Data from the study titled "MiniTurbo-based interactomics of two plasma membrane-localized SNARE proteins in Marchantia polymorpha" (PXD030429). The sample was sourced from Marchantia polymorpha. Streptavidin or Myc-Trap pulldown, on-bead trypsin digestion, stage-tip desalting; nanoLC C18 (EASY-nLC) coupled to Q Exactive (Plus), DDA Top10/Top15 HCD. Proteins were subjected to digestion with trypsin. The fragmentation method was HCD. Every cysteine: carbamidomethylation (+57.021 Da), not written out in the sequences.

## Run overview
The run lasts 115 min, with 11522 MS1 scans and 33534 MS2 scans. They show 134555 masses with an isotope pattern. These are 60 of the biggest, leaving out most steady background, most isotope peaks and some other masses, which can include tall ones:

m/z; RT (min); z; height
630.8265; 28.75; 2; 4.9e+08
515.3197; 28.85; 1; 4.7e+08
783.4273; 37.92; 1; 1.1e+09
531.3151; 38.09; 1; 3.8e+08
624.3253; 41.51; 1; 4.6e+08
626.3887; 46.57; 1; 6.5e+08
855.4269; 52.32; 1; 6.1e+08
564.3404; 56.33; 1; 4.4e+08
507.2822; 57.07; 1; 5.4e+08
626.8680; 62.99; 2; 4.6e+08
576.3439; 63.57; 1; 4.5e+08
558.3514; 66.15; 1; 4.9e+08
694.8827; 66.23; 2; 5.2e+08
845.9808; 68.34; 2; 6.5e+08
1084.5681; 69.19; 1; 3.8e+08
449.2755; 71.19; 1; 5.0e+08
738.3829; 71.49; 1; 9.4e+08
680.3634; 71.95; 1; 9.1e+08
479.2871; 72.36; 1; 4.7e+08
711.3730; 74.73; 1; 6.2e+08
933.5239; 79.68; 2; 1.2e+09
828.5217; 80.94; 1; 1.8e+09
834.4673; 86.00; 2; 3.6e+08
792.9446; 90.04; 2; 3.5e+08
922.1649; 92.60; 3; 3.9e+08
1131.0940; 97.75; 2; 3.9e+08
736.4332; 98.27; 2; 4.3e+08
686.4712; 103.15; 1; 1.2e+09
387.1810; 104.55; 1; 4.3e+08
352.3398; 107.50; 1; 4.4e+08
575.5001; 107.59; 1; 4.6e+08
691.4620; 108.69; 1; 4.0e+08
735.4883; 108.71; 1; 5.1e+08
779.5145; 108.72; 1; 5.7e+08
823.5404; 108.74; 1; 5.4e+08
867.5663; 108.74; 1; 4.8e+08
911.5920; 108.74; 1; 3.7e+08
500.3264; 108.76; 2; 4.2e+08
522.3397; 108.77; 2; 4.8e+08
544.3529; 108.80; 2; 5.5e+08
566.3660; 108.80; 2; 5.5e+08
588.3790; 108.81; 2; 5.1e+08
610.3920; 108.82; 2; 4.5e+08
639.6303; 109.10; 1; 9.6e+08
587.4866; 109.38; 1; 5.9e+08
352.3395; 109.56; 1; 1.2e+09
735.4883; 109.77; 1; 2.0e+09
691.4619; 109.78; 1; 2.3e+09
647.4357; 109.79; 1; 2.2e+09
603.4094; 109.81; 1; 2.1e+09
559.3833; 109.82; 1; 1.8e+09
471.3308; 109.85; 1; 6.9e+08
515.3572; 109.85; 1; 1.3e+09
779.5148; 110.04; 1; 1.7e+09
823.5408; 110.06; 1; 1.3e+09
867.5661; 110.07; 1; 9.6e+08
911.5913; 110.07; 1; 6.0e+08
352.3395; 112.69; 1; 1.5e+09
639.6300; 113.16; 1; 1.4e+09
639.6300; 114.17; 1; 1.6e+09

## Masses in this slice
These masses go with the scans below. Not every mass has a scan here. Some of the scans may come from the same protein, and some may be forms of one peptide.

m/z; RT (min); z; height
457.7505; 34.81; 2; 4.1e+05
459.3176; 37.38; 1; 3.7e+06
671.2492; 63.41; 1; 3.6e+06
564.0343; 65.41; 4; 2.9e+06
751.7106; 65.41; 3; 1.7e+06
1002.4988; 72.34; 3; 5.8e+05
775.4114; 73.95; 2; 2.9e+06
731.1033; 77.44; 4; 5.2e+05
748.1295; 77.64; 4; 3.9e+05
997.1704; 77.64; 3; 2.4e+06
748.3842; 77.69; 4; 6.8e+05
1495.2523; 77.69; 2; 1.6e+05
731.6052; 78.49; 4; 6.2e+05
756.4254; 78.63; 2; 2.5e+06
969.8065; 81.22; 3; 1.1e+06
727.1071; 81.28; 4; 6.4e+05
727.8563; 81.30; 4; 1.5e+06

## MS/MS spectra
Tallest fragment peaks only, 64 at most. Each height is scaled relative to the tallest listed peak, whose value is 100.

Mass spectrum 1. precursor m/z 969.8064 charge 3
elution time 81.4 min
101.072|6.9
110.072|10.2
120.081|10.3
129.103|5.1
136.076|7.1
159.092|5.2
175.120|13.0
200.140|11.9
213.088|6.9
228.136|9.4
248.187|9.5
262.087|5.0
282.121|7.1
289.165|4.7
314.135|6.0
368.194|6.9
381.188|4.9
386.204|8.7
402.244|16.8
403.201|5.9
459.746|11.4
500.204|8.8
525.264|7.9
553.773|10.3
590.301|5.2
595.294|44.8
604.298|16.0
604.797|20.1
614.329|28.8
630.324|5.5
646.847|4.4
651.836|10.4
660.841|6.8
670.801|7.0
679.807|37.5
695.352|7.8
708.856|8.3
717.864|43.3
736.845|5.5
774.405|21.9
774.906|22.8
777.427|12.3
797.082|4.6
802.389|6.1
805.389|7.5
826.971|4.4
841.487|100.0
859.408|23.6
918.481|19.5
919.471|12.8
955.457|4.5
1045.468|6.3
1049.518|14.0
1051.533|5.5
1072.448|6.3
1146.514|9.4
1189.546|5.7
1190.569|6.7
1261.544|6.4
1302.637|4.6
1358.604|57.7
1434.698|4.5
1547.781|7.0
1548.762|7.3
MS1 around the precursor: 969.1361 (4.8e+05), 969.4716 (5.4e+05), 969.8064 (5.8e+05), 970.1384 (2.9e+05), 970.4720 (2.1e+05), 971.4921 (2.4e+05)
Marked peaks: 175.120 is y1 +R, 289.165 is y2 +N, 402.244 is y3 +L, 614.329 is y5 +PD, 802.389 is y7 +GM, 859.408 is y8 +G, 1045.468 is y10 +GE, 1146.514 is y11 +T, 1261.544 is y12 +D, 1358.604 is y13 +P, 679.807 is y13^2, 282.121 is b3 +SGH, 381.188 is b4 +V, 805.389 is b8, 403.201 is b8^2, 918.481 is b9 +L, 459.746 is b9^2, 1049.518 is b10 +M, 525.264 is b10^2, 553.773 is b11^2 +G, 604.298 is b12^2 +T, 660.841 is b13^2 +I, 1434.698 is b14 +N, 717.864 is b14^2, 1547.781 is b15 +I, 774.405 is b15^2, 670.801 is y13-H2O^2, 595.294 is b12-H2O^2, 651.836 is b13-H2O^2, 708.856 is b14-H2O^2, 200.140 is internal IN-CO, 213.088 is internal PD, 228.136 is internal IN, 314.135 is internal PDT, 386.204 is internal GTIN, 110.072 is H immonium, 604.797 is b12^2 M+1, 774.906 is b15^2 M+1
Suggested sequence: SGHVSHSLLMGTINIPDTGEGGMPDLNR picked at isotope +2 - very high

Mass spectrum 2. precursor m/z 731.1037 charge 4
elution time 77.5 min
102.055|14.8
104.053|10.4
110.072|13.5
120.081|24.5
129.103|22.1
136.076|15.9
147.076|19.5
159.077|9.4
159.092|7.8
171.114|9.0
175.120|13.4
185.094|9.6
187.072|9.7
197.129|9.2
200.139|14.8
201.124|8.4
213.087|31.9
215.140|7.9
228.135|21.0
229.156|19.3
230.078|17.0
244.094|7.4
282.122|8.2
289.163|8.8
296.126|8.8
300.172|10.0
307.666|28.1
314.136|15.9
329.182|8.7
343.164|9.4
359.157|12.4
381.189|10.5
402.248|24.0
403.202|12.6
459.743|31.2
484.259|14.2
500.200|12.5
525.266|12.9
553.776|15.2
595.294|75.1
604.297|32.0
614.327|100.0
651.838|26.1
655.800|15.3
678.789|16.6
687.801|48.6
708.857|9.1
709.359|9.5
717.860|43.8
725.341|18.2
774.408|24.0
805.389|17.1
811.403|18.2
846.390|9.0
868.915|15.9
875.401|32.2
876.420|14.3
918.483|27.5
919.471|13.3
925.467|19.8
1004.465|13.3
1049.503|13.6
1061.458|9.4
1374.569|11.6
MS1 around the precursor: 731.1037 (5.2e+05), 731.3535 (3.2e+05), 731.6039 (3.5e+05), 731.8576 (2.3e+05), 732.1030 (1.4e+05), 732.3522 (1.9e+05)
Marked peaks: 175.120 is y1 +R, 289.163 is y2 +N, 402.248 is y3 +L, 614.327 is y5 +PD, 307.666 is y5^2, 875.401 is y8 +GGM(ox), 1004.465 is y9 +E, 1061.458 is y10 +G, 687.801 is y13^2 +PDT, 282.122 is b3 +SGH, 381.189 is b4 +V, 805.389 is b8, 403.202 is b8^2, 918.483 is b9 +L, 459.743 is b9^2, 525.266 is b10^2 +M, 553.776 is b11^2 +G, 604.297 is b12^2 +T, 717.860 is b14^2 +IN, 774.408 is b15^2 +I, 811.403 is y8-CH4SO, 655.800 is y13-CH4SO^2, 678.789 is y13-H2O^2, 595.294 is b12-H2O^2, 651.838 is b13-H2O^2, 708.857 is b14-H2O^2, 709.359 is b14-NH3^2, 159.077 is internal GT, 185.094 is internal PD-CO, 187.072 is internal GE, 197.129 is internal TI-H2O, 200.139 is internal IN-CO, 201.124 is internal SL, 213.087 is internal PD, 215.140 is internal TI, 228.135 is internal IN, 244.094 is internal GEG, 296.126 is internal PDT-H2O, 314.136 is internal PDT, 329.182 is internal TIN, 343.164 is internal DLN, 500.200 is internal PDTGE, 102.055 is E immonium, 104.053 is M immonium, 110.072 is H immonium
Suggested sequence: SGHVSHSLLMGTINIPDTGEGGM(ox)PDLNR - very high

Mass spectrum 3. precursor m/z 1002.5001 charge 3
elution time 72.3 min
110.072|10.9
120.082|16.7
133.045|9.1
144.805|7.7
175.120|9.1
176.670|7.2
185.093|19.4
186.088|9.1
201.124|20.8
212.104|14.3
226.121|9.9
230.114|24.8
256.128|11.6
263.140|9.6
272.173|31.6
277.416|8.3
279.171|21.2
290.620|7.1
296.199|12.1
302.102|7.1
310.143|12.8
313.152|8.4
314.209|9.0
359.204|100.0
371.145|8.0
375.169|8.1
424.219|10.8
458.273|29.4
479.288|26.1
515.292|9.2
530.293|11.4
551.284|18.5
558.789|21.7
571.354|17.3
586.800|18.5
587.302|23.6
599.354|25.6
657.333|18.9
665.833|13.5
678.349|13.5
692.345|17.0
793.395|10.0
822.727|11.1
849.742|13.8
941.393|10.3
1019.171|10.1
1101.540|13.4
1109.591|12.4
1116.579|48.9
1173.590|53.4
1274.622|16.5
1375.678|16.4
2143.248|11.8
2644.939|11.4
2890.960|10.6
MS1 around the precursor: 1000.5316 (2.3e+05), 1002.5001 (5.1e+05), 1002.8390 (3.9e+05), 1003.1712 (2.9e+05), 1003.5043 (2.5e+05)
Marked peaks: 175.120 is y1 +R, 272.173 is y2 +P, 359.204 is y3 +S, 458.273 is y4 +V, 571.354 is y5 +I, 1116.579 is y10, 558.789 is y10^2, 1173.590 is y11 +G, 587.302 is y11^2, 1274.622 is y12 +T, 1375.678 is y13 +T, 230.114 is b2 +QT, 424.219 is b4 +PP, 1109.591 is y11-CH4SO, 212.104 is b2-H2O, 310.143 is b3-NH3, 185.093 is internal PS, 186.088 is internal GQ, 201.124 is internal IS, 256.128 is internal TGP, 599.354 is internal PPPPPI
Suggested sequence: QTPPPPPISTGQEAGTATTGPSDM(ox)VIVSPR - high

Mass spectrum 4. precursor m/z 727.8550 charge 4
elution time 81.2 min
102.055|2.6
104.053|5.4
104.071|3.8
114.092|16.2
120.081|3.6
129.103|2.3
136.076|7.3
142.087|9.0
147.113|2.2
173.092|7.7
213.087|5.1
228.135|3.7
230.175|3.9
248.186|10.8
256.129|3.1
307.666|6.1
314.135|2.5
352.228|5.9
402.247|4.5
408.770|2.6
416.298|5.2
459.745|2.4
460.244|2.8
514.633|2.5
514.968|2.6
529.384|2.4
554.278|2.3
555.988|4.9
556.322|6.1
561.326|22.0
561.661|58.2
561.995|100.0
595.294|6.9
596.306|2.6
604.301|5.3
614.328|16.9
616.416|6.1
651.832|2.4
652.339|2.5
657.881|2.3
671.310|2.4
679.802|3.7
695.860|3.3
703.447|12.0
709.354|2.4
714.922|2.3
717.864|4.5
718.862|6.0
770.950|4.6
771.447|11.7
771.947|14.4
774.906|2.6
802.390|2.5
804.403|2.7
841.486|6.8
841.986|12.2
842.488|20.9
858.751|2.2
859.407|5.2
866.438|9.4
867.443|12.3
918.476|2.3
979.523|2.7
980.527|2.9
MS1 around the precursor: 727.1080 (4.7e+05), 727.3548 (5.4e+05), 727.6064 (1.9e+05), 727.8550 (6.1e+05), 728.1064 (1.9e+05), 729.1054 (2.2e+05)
Marked peaks: 402.247 is y3 +LNR, 614.328 is y5 +PD, 307.666 is y5^2, 802.390 is y7 +GM, 859.407 is y8 +G, 679.802 is y13^2, 918.476 is b9, 459.745 is b9^2, 604.301 is b12^2 +MGT, 717.864 is b14^2 +IN, 595.294 is b12-H2O^2, 651.832 is b13-H2O^2, 709.354 is b14-NH3^2, 102.055 is E immonium, 104.053 is M immonium, 460.244 is b9^2 M+1, 652.339 is b13-H2O^2 M+1
Suggested sequence: SGHVSHSLLMGTINIPDTGEGGMPDLNR picked at isotope +3 - high

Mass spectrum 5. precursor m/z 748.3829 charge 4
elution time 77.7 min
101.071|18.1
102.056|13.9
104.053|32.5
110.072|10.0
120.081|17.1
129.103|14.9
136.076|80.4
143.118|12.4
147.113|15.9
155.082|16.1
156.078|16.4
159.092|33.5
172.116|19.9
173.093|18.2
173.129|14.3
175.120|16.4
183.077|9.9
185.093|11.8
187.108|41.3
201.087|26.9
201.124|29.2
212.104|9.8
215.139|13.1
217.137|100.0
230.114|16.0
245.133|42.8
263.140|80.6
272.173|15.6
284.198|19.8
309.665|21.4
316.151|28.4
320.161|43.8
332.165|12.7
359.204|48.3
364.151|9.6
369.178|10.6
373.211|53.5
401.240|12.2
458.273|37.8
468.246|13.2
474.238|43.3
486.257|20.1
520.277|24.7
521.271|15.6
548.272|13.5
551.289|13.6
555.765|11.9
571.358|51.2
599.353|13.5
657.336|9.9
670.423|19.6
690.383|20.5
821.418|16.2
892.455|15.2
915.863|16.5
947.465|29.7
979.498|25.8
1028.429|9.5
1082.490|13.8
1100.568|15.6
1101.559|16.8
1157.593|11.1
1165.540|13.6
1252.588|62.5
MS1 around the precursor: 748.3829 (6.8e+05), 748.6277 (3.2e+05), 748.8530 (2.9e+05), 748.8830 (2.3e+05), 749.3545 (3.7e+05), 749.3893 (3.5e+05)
Marked peaks: 175.120 is y1 +R, 272.173 is y2 +P, 359.204 is y3 +S, 458.273 is y4 +V, 571.358 is y5 +I, 670.423 is y6 +V, 401.240 is y7^2 +M, 1100.568 is y10 +PSD, 1157.593 is y11 +G, 230.114 is b2 +QT, 521.271 is b5 +PPP, 821.418 is y17-H2O^2, 212.104 is b2-H2O, 101.071 is a1, 599.353 is internal PPPPPI, 102.056 is E immonium, 104.053 is M immonium
Suggested sequence: QTPPPPPISTGQEAGTATTGPSDMVIVSPR picked at isotope +1 - high

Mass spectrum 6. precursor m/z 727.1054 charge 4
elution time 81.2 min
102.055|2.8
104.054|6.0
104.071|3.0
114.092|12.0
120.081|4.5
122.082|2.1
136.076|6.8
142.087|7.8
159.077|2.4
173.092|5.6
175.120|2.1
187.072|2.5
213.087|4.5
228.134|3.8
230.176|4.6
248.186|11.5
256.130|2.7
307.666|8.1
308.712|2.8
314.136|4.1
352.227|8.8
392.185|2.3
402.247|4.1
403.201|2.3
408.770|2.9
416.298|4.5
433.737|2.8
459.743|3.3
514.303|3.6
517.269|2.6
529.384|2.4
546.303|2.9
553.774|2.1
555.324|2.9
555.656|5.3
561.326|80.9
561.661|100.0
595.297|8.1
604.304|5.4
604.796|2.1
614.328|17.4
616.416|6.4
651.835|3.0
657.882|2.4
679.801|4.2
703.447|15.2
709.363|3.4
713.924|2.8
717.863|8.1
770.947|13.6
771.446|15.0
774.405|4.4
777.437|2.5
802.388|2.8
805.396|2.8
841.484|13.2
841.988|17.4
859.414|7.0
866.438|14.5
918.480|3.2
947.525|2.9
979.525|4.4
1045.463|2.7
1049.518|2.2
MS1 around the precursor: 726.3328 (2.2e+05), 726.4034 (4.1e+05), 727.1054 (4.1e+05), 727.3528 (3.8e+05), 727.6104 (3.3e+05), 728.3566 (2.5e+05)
Relative to scan 2, this peptide measures about 15.99 Da lighter. Shared peaks include that scan's b11^2, b12^2, b14^2, b15^2, y1, y3, y5 and y5^2. Moved by the same mass, divided by the ion's charge: scan 2's y8 to 859.414, y10 to 1045.463, y13^2 to 679.801.
Marked peaks: 175.120 is y1 +R, 402.247 is y3 +LN, 517.269 is y4 +D, 614.328 is y5 +P, 307.666 is y5^2, 802.388 is y7 +GM, 859.414 is y8 +G, 1045.463 is y10 +GE, 679.801 is y13^2 +PDT, 805.396 is b8, 403.201 is b8^2, 918.480 is b9 +L, 459.743 is b9^2, 1049.518 is b10 +M, 553.774 is b11^2 +G, 604.304 is b12^2 +T, 717.863 is b14^2 +IN, 774.405 is b15^2 +I, 595.297 is b12-H2O^2, 651.835 is b13-H2O^2, 102.055 is E immonium, 104.054 is M immonium
Suggested sequence: SGHVSHSLLMGTINIPDTGEGGMPDLNR - very high

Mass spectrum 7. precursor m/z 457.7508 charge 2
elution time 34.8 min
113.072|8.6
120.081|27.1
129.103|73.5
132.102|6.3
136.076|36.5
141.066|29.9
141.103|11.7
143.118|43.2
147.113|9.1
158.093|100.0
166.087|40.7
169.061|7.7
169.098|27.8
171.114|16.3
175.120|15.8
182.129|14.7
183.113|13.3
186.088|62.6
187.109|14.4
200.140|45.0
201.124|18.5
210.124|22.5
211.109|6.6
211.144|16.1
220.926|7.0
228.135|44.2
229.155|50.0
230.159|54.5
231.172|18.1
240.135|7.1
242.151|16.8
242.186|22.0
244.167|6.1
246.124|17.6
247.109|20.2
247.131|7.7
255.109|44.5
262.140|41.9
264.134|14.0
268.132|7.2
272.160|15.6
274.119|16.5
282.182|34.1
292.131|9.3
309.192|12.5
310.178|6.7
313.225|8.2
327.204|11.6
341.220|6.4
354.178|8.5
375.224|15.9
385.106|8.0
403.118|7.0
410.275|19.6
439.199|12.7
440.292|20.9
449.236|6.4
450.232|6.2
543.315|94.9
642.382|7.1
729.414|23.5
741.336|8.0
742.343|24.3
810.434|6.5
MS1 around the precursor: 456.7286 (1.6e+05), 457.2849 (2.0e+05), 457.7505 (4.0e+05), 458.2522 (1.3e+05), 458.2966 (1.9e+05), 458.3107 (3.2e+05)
Marked peaks: 262.140 is y2 +KD, 375.224 is y3 +L, 543.315 is y5 +PA, 272.160 is y5^2, 642.382 is y6 +V, 729.414 is y7 +S, 186.088 is b2 +NA, 169.061 is b2-NH3, 255.109 is b3-H2O, 354.178 is b4-H2O, 158.093 is a2, 449.236 is prec-NH3^2, 282.182 is internal PAL, 313.225 is internal ALK, 410.275 is internal PALK
Suggested sequence: NASVPALKD - very high

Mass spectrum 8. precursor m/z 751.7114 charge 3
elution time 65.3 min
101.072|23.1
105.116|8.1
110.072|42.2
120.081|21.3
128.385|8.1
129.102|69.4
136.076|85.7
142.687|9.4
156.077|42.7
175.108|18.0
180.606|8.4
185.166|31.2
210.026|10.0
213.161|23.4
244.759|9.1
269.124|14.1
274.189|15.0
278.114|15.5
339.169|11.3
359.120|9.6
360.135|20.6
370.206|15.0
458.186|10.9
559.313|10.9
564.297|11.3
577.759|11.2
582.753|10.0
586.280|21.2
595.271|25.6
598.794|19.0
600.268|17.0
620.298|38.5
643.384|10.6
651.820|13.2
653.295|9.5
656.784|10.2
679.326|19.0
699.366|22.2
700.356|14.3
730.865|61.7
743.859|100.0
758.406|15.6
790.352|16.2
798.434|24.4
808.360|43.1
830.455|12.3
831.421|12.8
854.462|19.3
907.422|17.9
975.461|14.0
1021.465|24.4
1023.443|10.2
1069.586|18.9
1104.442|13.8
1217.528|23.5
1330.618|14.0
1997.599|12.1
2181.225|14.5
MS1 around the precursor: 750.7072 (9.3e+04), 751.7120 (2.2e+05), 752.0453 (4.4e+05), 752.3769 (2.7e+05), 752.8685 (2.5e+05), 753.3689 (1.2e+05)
Marked peaks: 156.077 is y1 +H, 370.206 is y3 +TL, 564.297 is y5 +GH, 679.326 is y6 +D, 808.360 is y7 +E, 907.422 is y8 +V, 1021.465 is y9 +N, 213.161 is b2 +VL, 699.366 is b6, 798.434 is b7 +V, 1069.586 is b10 +LSA, 790.352 is y7-H2O, 185.166 is a2, 359.120 is internal DDQ, 458.186 is internal DDQV, 101.072 is Q immonium, 110.072 is H immonium, 136.076 is Y immonium
Suggested sequence: VLKDDQVLSAYNVEDGHTLH - very high

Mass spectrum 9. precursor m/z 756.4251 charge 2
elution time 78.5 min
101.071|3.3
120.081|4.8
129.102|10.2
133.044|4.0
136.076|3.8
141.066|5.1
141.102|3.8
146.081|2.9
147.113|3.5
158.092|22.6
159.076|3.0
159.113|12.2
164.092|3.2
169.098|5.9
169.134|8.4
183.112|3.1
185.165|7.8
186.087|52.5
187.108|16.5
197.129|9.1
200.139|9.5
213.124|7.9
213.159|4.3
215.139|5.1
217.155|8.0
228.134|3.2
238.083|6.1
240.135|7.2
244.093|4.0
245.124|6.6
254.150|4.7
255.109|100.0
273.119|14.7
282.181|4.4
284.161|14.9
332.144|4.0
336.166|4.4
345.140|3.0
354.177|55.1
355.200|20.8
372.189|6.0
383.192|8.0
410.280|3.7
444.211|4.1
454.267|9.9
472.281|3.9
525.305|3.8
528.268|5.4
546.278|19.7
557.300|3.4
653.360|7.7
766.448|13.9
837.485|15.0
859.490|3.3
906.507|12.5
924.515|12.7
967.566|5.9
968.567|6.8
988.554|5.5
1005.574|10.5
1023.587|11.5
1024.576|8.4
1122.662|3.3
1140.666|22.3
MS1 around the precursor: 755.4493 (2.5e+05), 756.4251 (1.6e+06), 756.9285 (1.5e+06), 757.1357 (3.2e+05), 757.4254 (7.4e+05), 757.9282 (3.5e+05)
Against scan 7, the neutral mass is about 597.35 Da heavier. Shared peaks include scan 7's b2. Moved by the same mass: that scan's y2 to 859.490 (y8 here), y5 to 1140.666 (y11 here).
Marked peaks: 217.155 is y2 +VV, 859.490 is y8, 1140.666 is y11 +PAL, 186.087 is b2 +NA, 273.119 is b3 +S, 372.189 is b4 +V, 653.360 is b7 +PAL, 1122.662 is y11-H2O, 255.109 is b3-H2O, 354.177 is b4-H2O, 158.092 is a2, 245.124 is a3, 141.066 is internal AS-H2O, 141.102 is internal PA-CO, 159.076 is internal AS, 159.113 is internal SV-CO, 169.098 is internal PA, 169.134 is internal VP-CO, 187.108 is internal SV, 197.129 is internal VP, 244.093 is internal DQ, 282.181 is internal PAL, 284.161 is internal SVP, 355.200 is internal ASVP, 525.305 is internal PALKD, 101.071 is Q immonium
Suggested sequence: NASVPALKDQIASVV - low

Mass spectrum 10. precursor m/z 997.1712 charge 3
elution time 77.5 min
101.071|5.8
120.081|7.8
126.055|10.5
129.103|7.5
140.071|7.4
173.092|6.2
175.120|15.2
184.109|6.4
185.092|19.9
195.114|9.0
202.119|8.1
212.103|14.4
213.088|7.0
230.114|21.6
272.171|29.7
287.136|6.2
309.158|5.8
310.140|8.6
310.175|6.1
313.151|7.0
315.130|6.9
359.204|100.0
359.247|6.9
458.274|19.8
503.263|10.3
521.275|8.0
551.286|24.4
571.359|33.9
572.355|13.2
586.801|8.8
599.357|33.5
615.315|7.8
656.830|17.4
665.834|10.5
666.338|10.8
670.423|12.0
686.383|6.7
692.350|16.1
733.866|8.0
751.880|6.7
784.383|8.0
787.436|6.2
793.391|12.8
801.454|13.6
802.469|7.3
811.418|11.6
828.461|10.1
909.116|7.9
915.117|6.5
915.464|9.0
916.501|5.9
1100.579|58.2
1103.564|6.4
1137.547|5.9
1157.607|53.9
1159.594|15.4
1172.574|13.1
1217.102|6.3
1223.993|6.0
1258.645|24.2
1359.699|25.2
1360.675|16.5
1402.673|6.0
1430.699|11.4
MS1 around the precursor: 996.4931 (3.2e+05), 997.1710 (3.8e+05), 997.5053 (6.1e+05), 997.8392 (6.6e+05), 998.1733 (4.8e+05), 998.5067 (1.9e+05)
Relative to scan 3, the neutral mass is about 15.99 Da lighter. Shared peaks include scan 3's b2, y1, y2, y3, y4 and y5. Moved by the same mass: scan 3's y10 to 1100.579, y11 to 1157.607, y12 to 1258.645, y13 to 1359.699.
Marked peaks: 175.120 is y1 +R, 272.171 is y2 +P, 359.204 is y3 +S, 458.274 is y4 +V, 571.359 is y5 +I, 670.423 is y6 +V, 801.454 is y7 +M, 916.501 is y8 +D, 1100.579 is y10 +PS, 1157.607 is y11 +G, 1258.645 is y12 +T, 1359.699 is y13 +T, 230.114 is b2 +QT, 521.275 is b5 +PPP, 828.461 is b8 +PPI, 212.103 is b2-H2O, 213.088 is b2-NH3, 309.158 is b3-H2O, 310.140 is b3-NH3, 503.263 is b5-H2O, 101.071 is a1, 202.119 is a2, 173.092 is internal TA, 185.092 is internal PS, 195.114 is internal PP, 287.136 is internal TGQ, 315.130 is internal GQE, 599.357 is internal PPPPPI
Suggested sequence: QTPPPPPISTGQEAGTATTGPSDMVIVSPR - very high

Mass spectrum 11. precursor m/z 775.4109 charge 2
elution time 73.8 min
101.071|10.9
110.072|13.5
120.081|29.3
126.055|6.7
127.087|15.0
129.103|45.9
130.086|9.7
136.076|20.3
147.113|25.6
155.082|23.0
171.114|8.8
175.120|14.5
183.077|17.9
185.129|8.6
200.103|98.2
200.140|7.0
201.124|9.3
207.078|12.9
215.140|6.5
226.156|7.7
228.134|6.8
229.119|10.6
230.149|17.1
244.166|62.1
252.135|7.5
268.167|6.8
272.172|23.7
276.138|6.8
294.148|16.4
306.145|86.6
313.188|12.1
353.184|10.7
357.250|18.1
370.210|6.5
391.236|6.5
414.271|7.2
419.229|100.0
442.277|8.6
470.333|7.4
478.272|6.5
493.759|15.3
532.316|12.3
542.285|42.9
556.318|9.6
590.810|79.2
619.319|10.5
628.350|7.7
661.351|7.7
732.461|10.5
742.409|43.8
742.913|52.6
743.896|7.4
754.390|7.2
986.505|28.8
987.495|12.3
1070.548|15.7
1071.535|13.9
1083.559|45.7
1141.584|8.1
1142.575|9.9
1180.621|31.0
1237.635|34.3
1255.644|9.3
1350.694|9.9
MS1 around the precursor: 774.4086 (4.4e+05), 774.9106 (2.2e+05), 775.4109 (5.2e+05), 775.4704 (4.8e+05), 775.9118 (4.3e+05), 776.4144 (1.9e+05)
Marked peaks: 175.120 is y1 +R, 272.172 is y2 +P, 442.277 is y4 +GI, 556.318 is y5 +N, 986.505 is y9, 493.759 is y9^2, 1083.559 is y10 +P, 542.285 is y10^2, 1180.621 is y11 +P, 590.810 is y11^2, 1237.635 is y12 +G, 619.319 is y12^2, 200.103 is b2 +AQ, 313.188 is b3 +I, 370.210 is b4 +G, 183.077 is b2-NH3, 353.184 is b4-NH3, 252.135 is internal GPP, 268.167 is internal IGP, 101.071 is Q immonium, 120.081 is F immonium
Suggested sequence: AQIGPPPGFENGIPR - very high

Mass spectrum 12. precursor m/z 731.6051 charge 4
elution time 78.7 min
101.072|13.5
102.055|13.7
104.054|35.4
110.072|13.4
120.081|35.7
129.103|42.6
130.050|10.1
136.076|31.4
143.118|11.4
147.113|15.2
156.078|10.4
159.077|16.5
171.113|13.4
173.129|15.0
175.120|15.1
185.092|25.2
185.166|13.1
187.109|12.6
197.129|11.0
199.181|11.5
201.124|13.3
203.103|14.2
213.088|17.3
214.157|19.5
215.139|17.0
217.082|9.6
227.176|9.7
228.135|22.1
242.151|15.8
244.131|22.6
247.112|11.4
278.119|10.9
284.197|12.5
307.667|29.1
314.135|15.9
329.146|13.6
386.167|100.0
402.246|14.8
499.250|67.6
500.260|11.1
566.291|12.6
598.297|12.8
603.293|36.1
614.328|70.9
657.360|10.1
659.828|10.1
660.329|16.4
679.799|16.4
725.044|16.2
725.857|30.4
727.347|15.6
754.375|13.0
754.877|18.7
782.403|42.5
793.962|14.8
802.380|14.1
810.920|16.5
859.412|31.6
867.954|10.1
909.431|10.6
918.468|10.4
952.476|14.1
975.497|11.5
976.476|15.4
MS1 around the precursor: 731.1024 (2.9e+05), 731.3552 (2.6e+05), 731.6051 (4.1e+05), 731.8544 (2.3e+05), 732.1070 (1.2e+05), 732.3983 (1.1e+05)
Marked peaks: 175.120 is y1 +R, 402.246 is y3 +LN, 614.328 is y5 +PD, 307.667 is y5^2, 802.380 is y7 +GM, 859.412 is y8 +G, 679.799 is y13^2, 918.468 is b9, 725.857 is b14^2, 782.403 is b15^2 +I, 727.347 is y6-H2O, 603.293 is b12-H2O^2, 659.828 is b13-H2O^2, 314.135 is internal PDT, 102.055 is E immonium, 104.054 is M immonium, 110.072 is H immonium, 660.329 is b13-H2O^2 M+1
Suggested sequence: SGHVSHSLLM(ox)GTINIPDTGEGGMPDLNR picked at isotope +2 - high

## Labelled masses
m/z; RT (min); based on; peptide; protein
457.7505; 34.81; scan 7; NASVPALKD; Ubiquitin-like domain-containing protein (A0AAF6C1J3)
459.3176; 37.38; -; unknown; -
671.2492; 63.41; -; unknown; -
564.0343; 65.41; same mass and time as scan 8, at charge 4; VLKDDQVLSAYNVEDGHTLH; Ubiquitin-like domain-containing protein (A0AAF6C1J3)
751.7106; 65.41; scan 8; VLKDDQVLSAYNVEDGHTLH; Ubiquitin-like domain-containing protein (A0AAF6C1J3)
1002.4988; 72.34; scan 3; QTPPPPPISTGQEAGTATTGPSDM(ox)VIVSPR; Ubiquitin-like domain-containing protein (A0AAF6C1J3)
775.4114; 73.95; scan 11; AQIGPPPGFENGIPR; Ubiquitin-like domain-containing protein (A0AAF6C1J3)
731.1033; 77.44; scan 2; SGHVSHSLLMGTINIPDTGEGGM(ox)PDLNR; Ubiquitin-like domain-containing protein (A0AAF6C1J3)
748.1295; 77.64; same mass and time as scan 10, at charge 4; QTPPPPPISTGQEAGTATTGPSDMVIVSPR; Ubiquitin-like domain-containing protein (A0AAF6C1J3)
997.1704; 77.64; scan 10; QTPPPPPISTGQEAGTATTGPSDMVIVSPR; Ubiquitin-like domain-containing protein (A0AAF6C1J3)
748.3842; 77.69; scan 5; QTPPPPPISTGQEAGTATTGPSDMVIVSPR picked at isotope +1; Ubiquitin-like domain-containing protein (A0AAF6C1J3)
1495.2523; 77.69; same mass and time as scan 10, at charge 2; QTPPPPPISTGQEAGTATTGPSDMVIVSPR; Ubiquitin-like domain-containing protein (A0AAF6C1J3)
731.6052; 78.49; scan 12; SGHVSHSLLM(ox)GTINIPDTGEGGMPDLNR picked at isotope +2; Ubiquitin-like domain-containing protein (A0AAF6C1J3)
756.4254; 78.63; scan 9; NASVPALKDQIASVV (uncertain); Ubiquitin-like domain-containing protein (A0AAF6C1J3), if the peptide is right
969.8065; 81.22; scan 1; SGHVSHSLLMGTINIPDTGEGGMPDLNR picked at isotope +2; Ubiquitin-like domain-containing protein (A0AAF6C1J3)
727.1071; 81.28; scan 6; SGHVSHSLLMGTINIPDTGEGGMPDLNR; Ubiquitin-like domain-containing protein (A0AAF6C1J3)
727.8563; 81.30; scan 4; SGHVSHSLLMGTINIPDTGEGGMPDLNR picked at isotope +3; Ubiquitin-like domain-containing protein (A0AAF6C1J3)

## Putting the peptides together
- Scans 1, 2, 3, 4, 5, 6, 7, 8, 10, 11 and 12: 5 peptides of Ubiquitin-like domain-containing protein (Mp_7g19730, A0AAF6C1J3). These scans cover residues 40-48, 69-88, 93-122, 125-152 and 207-221 of its 1326 residues. Scan 9 may belong here too.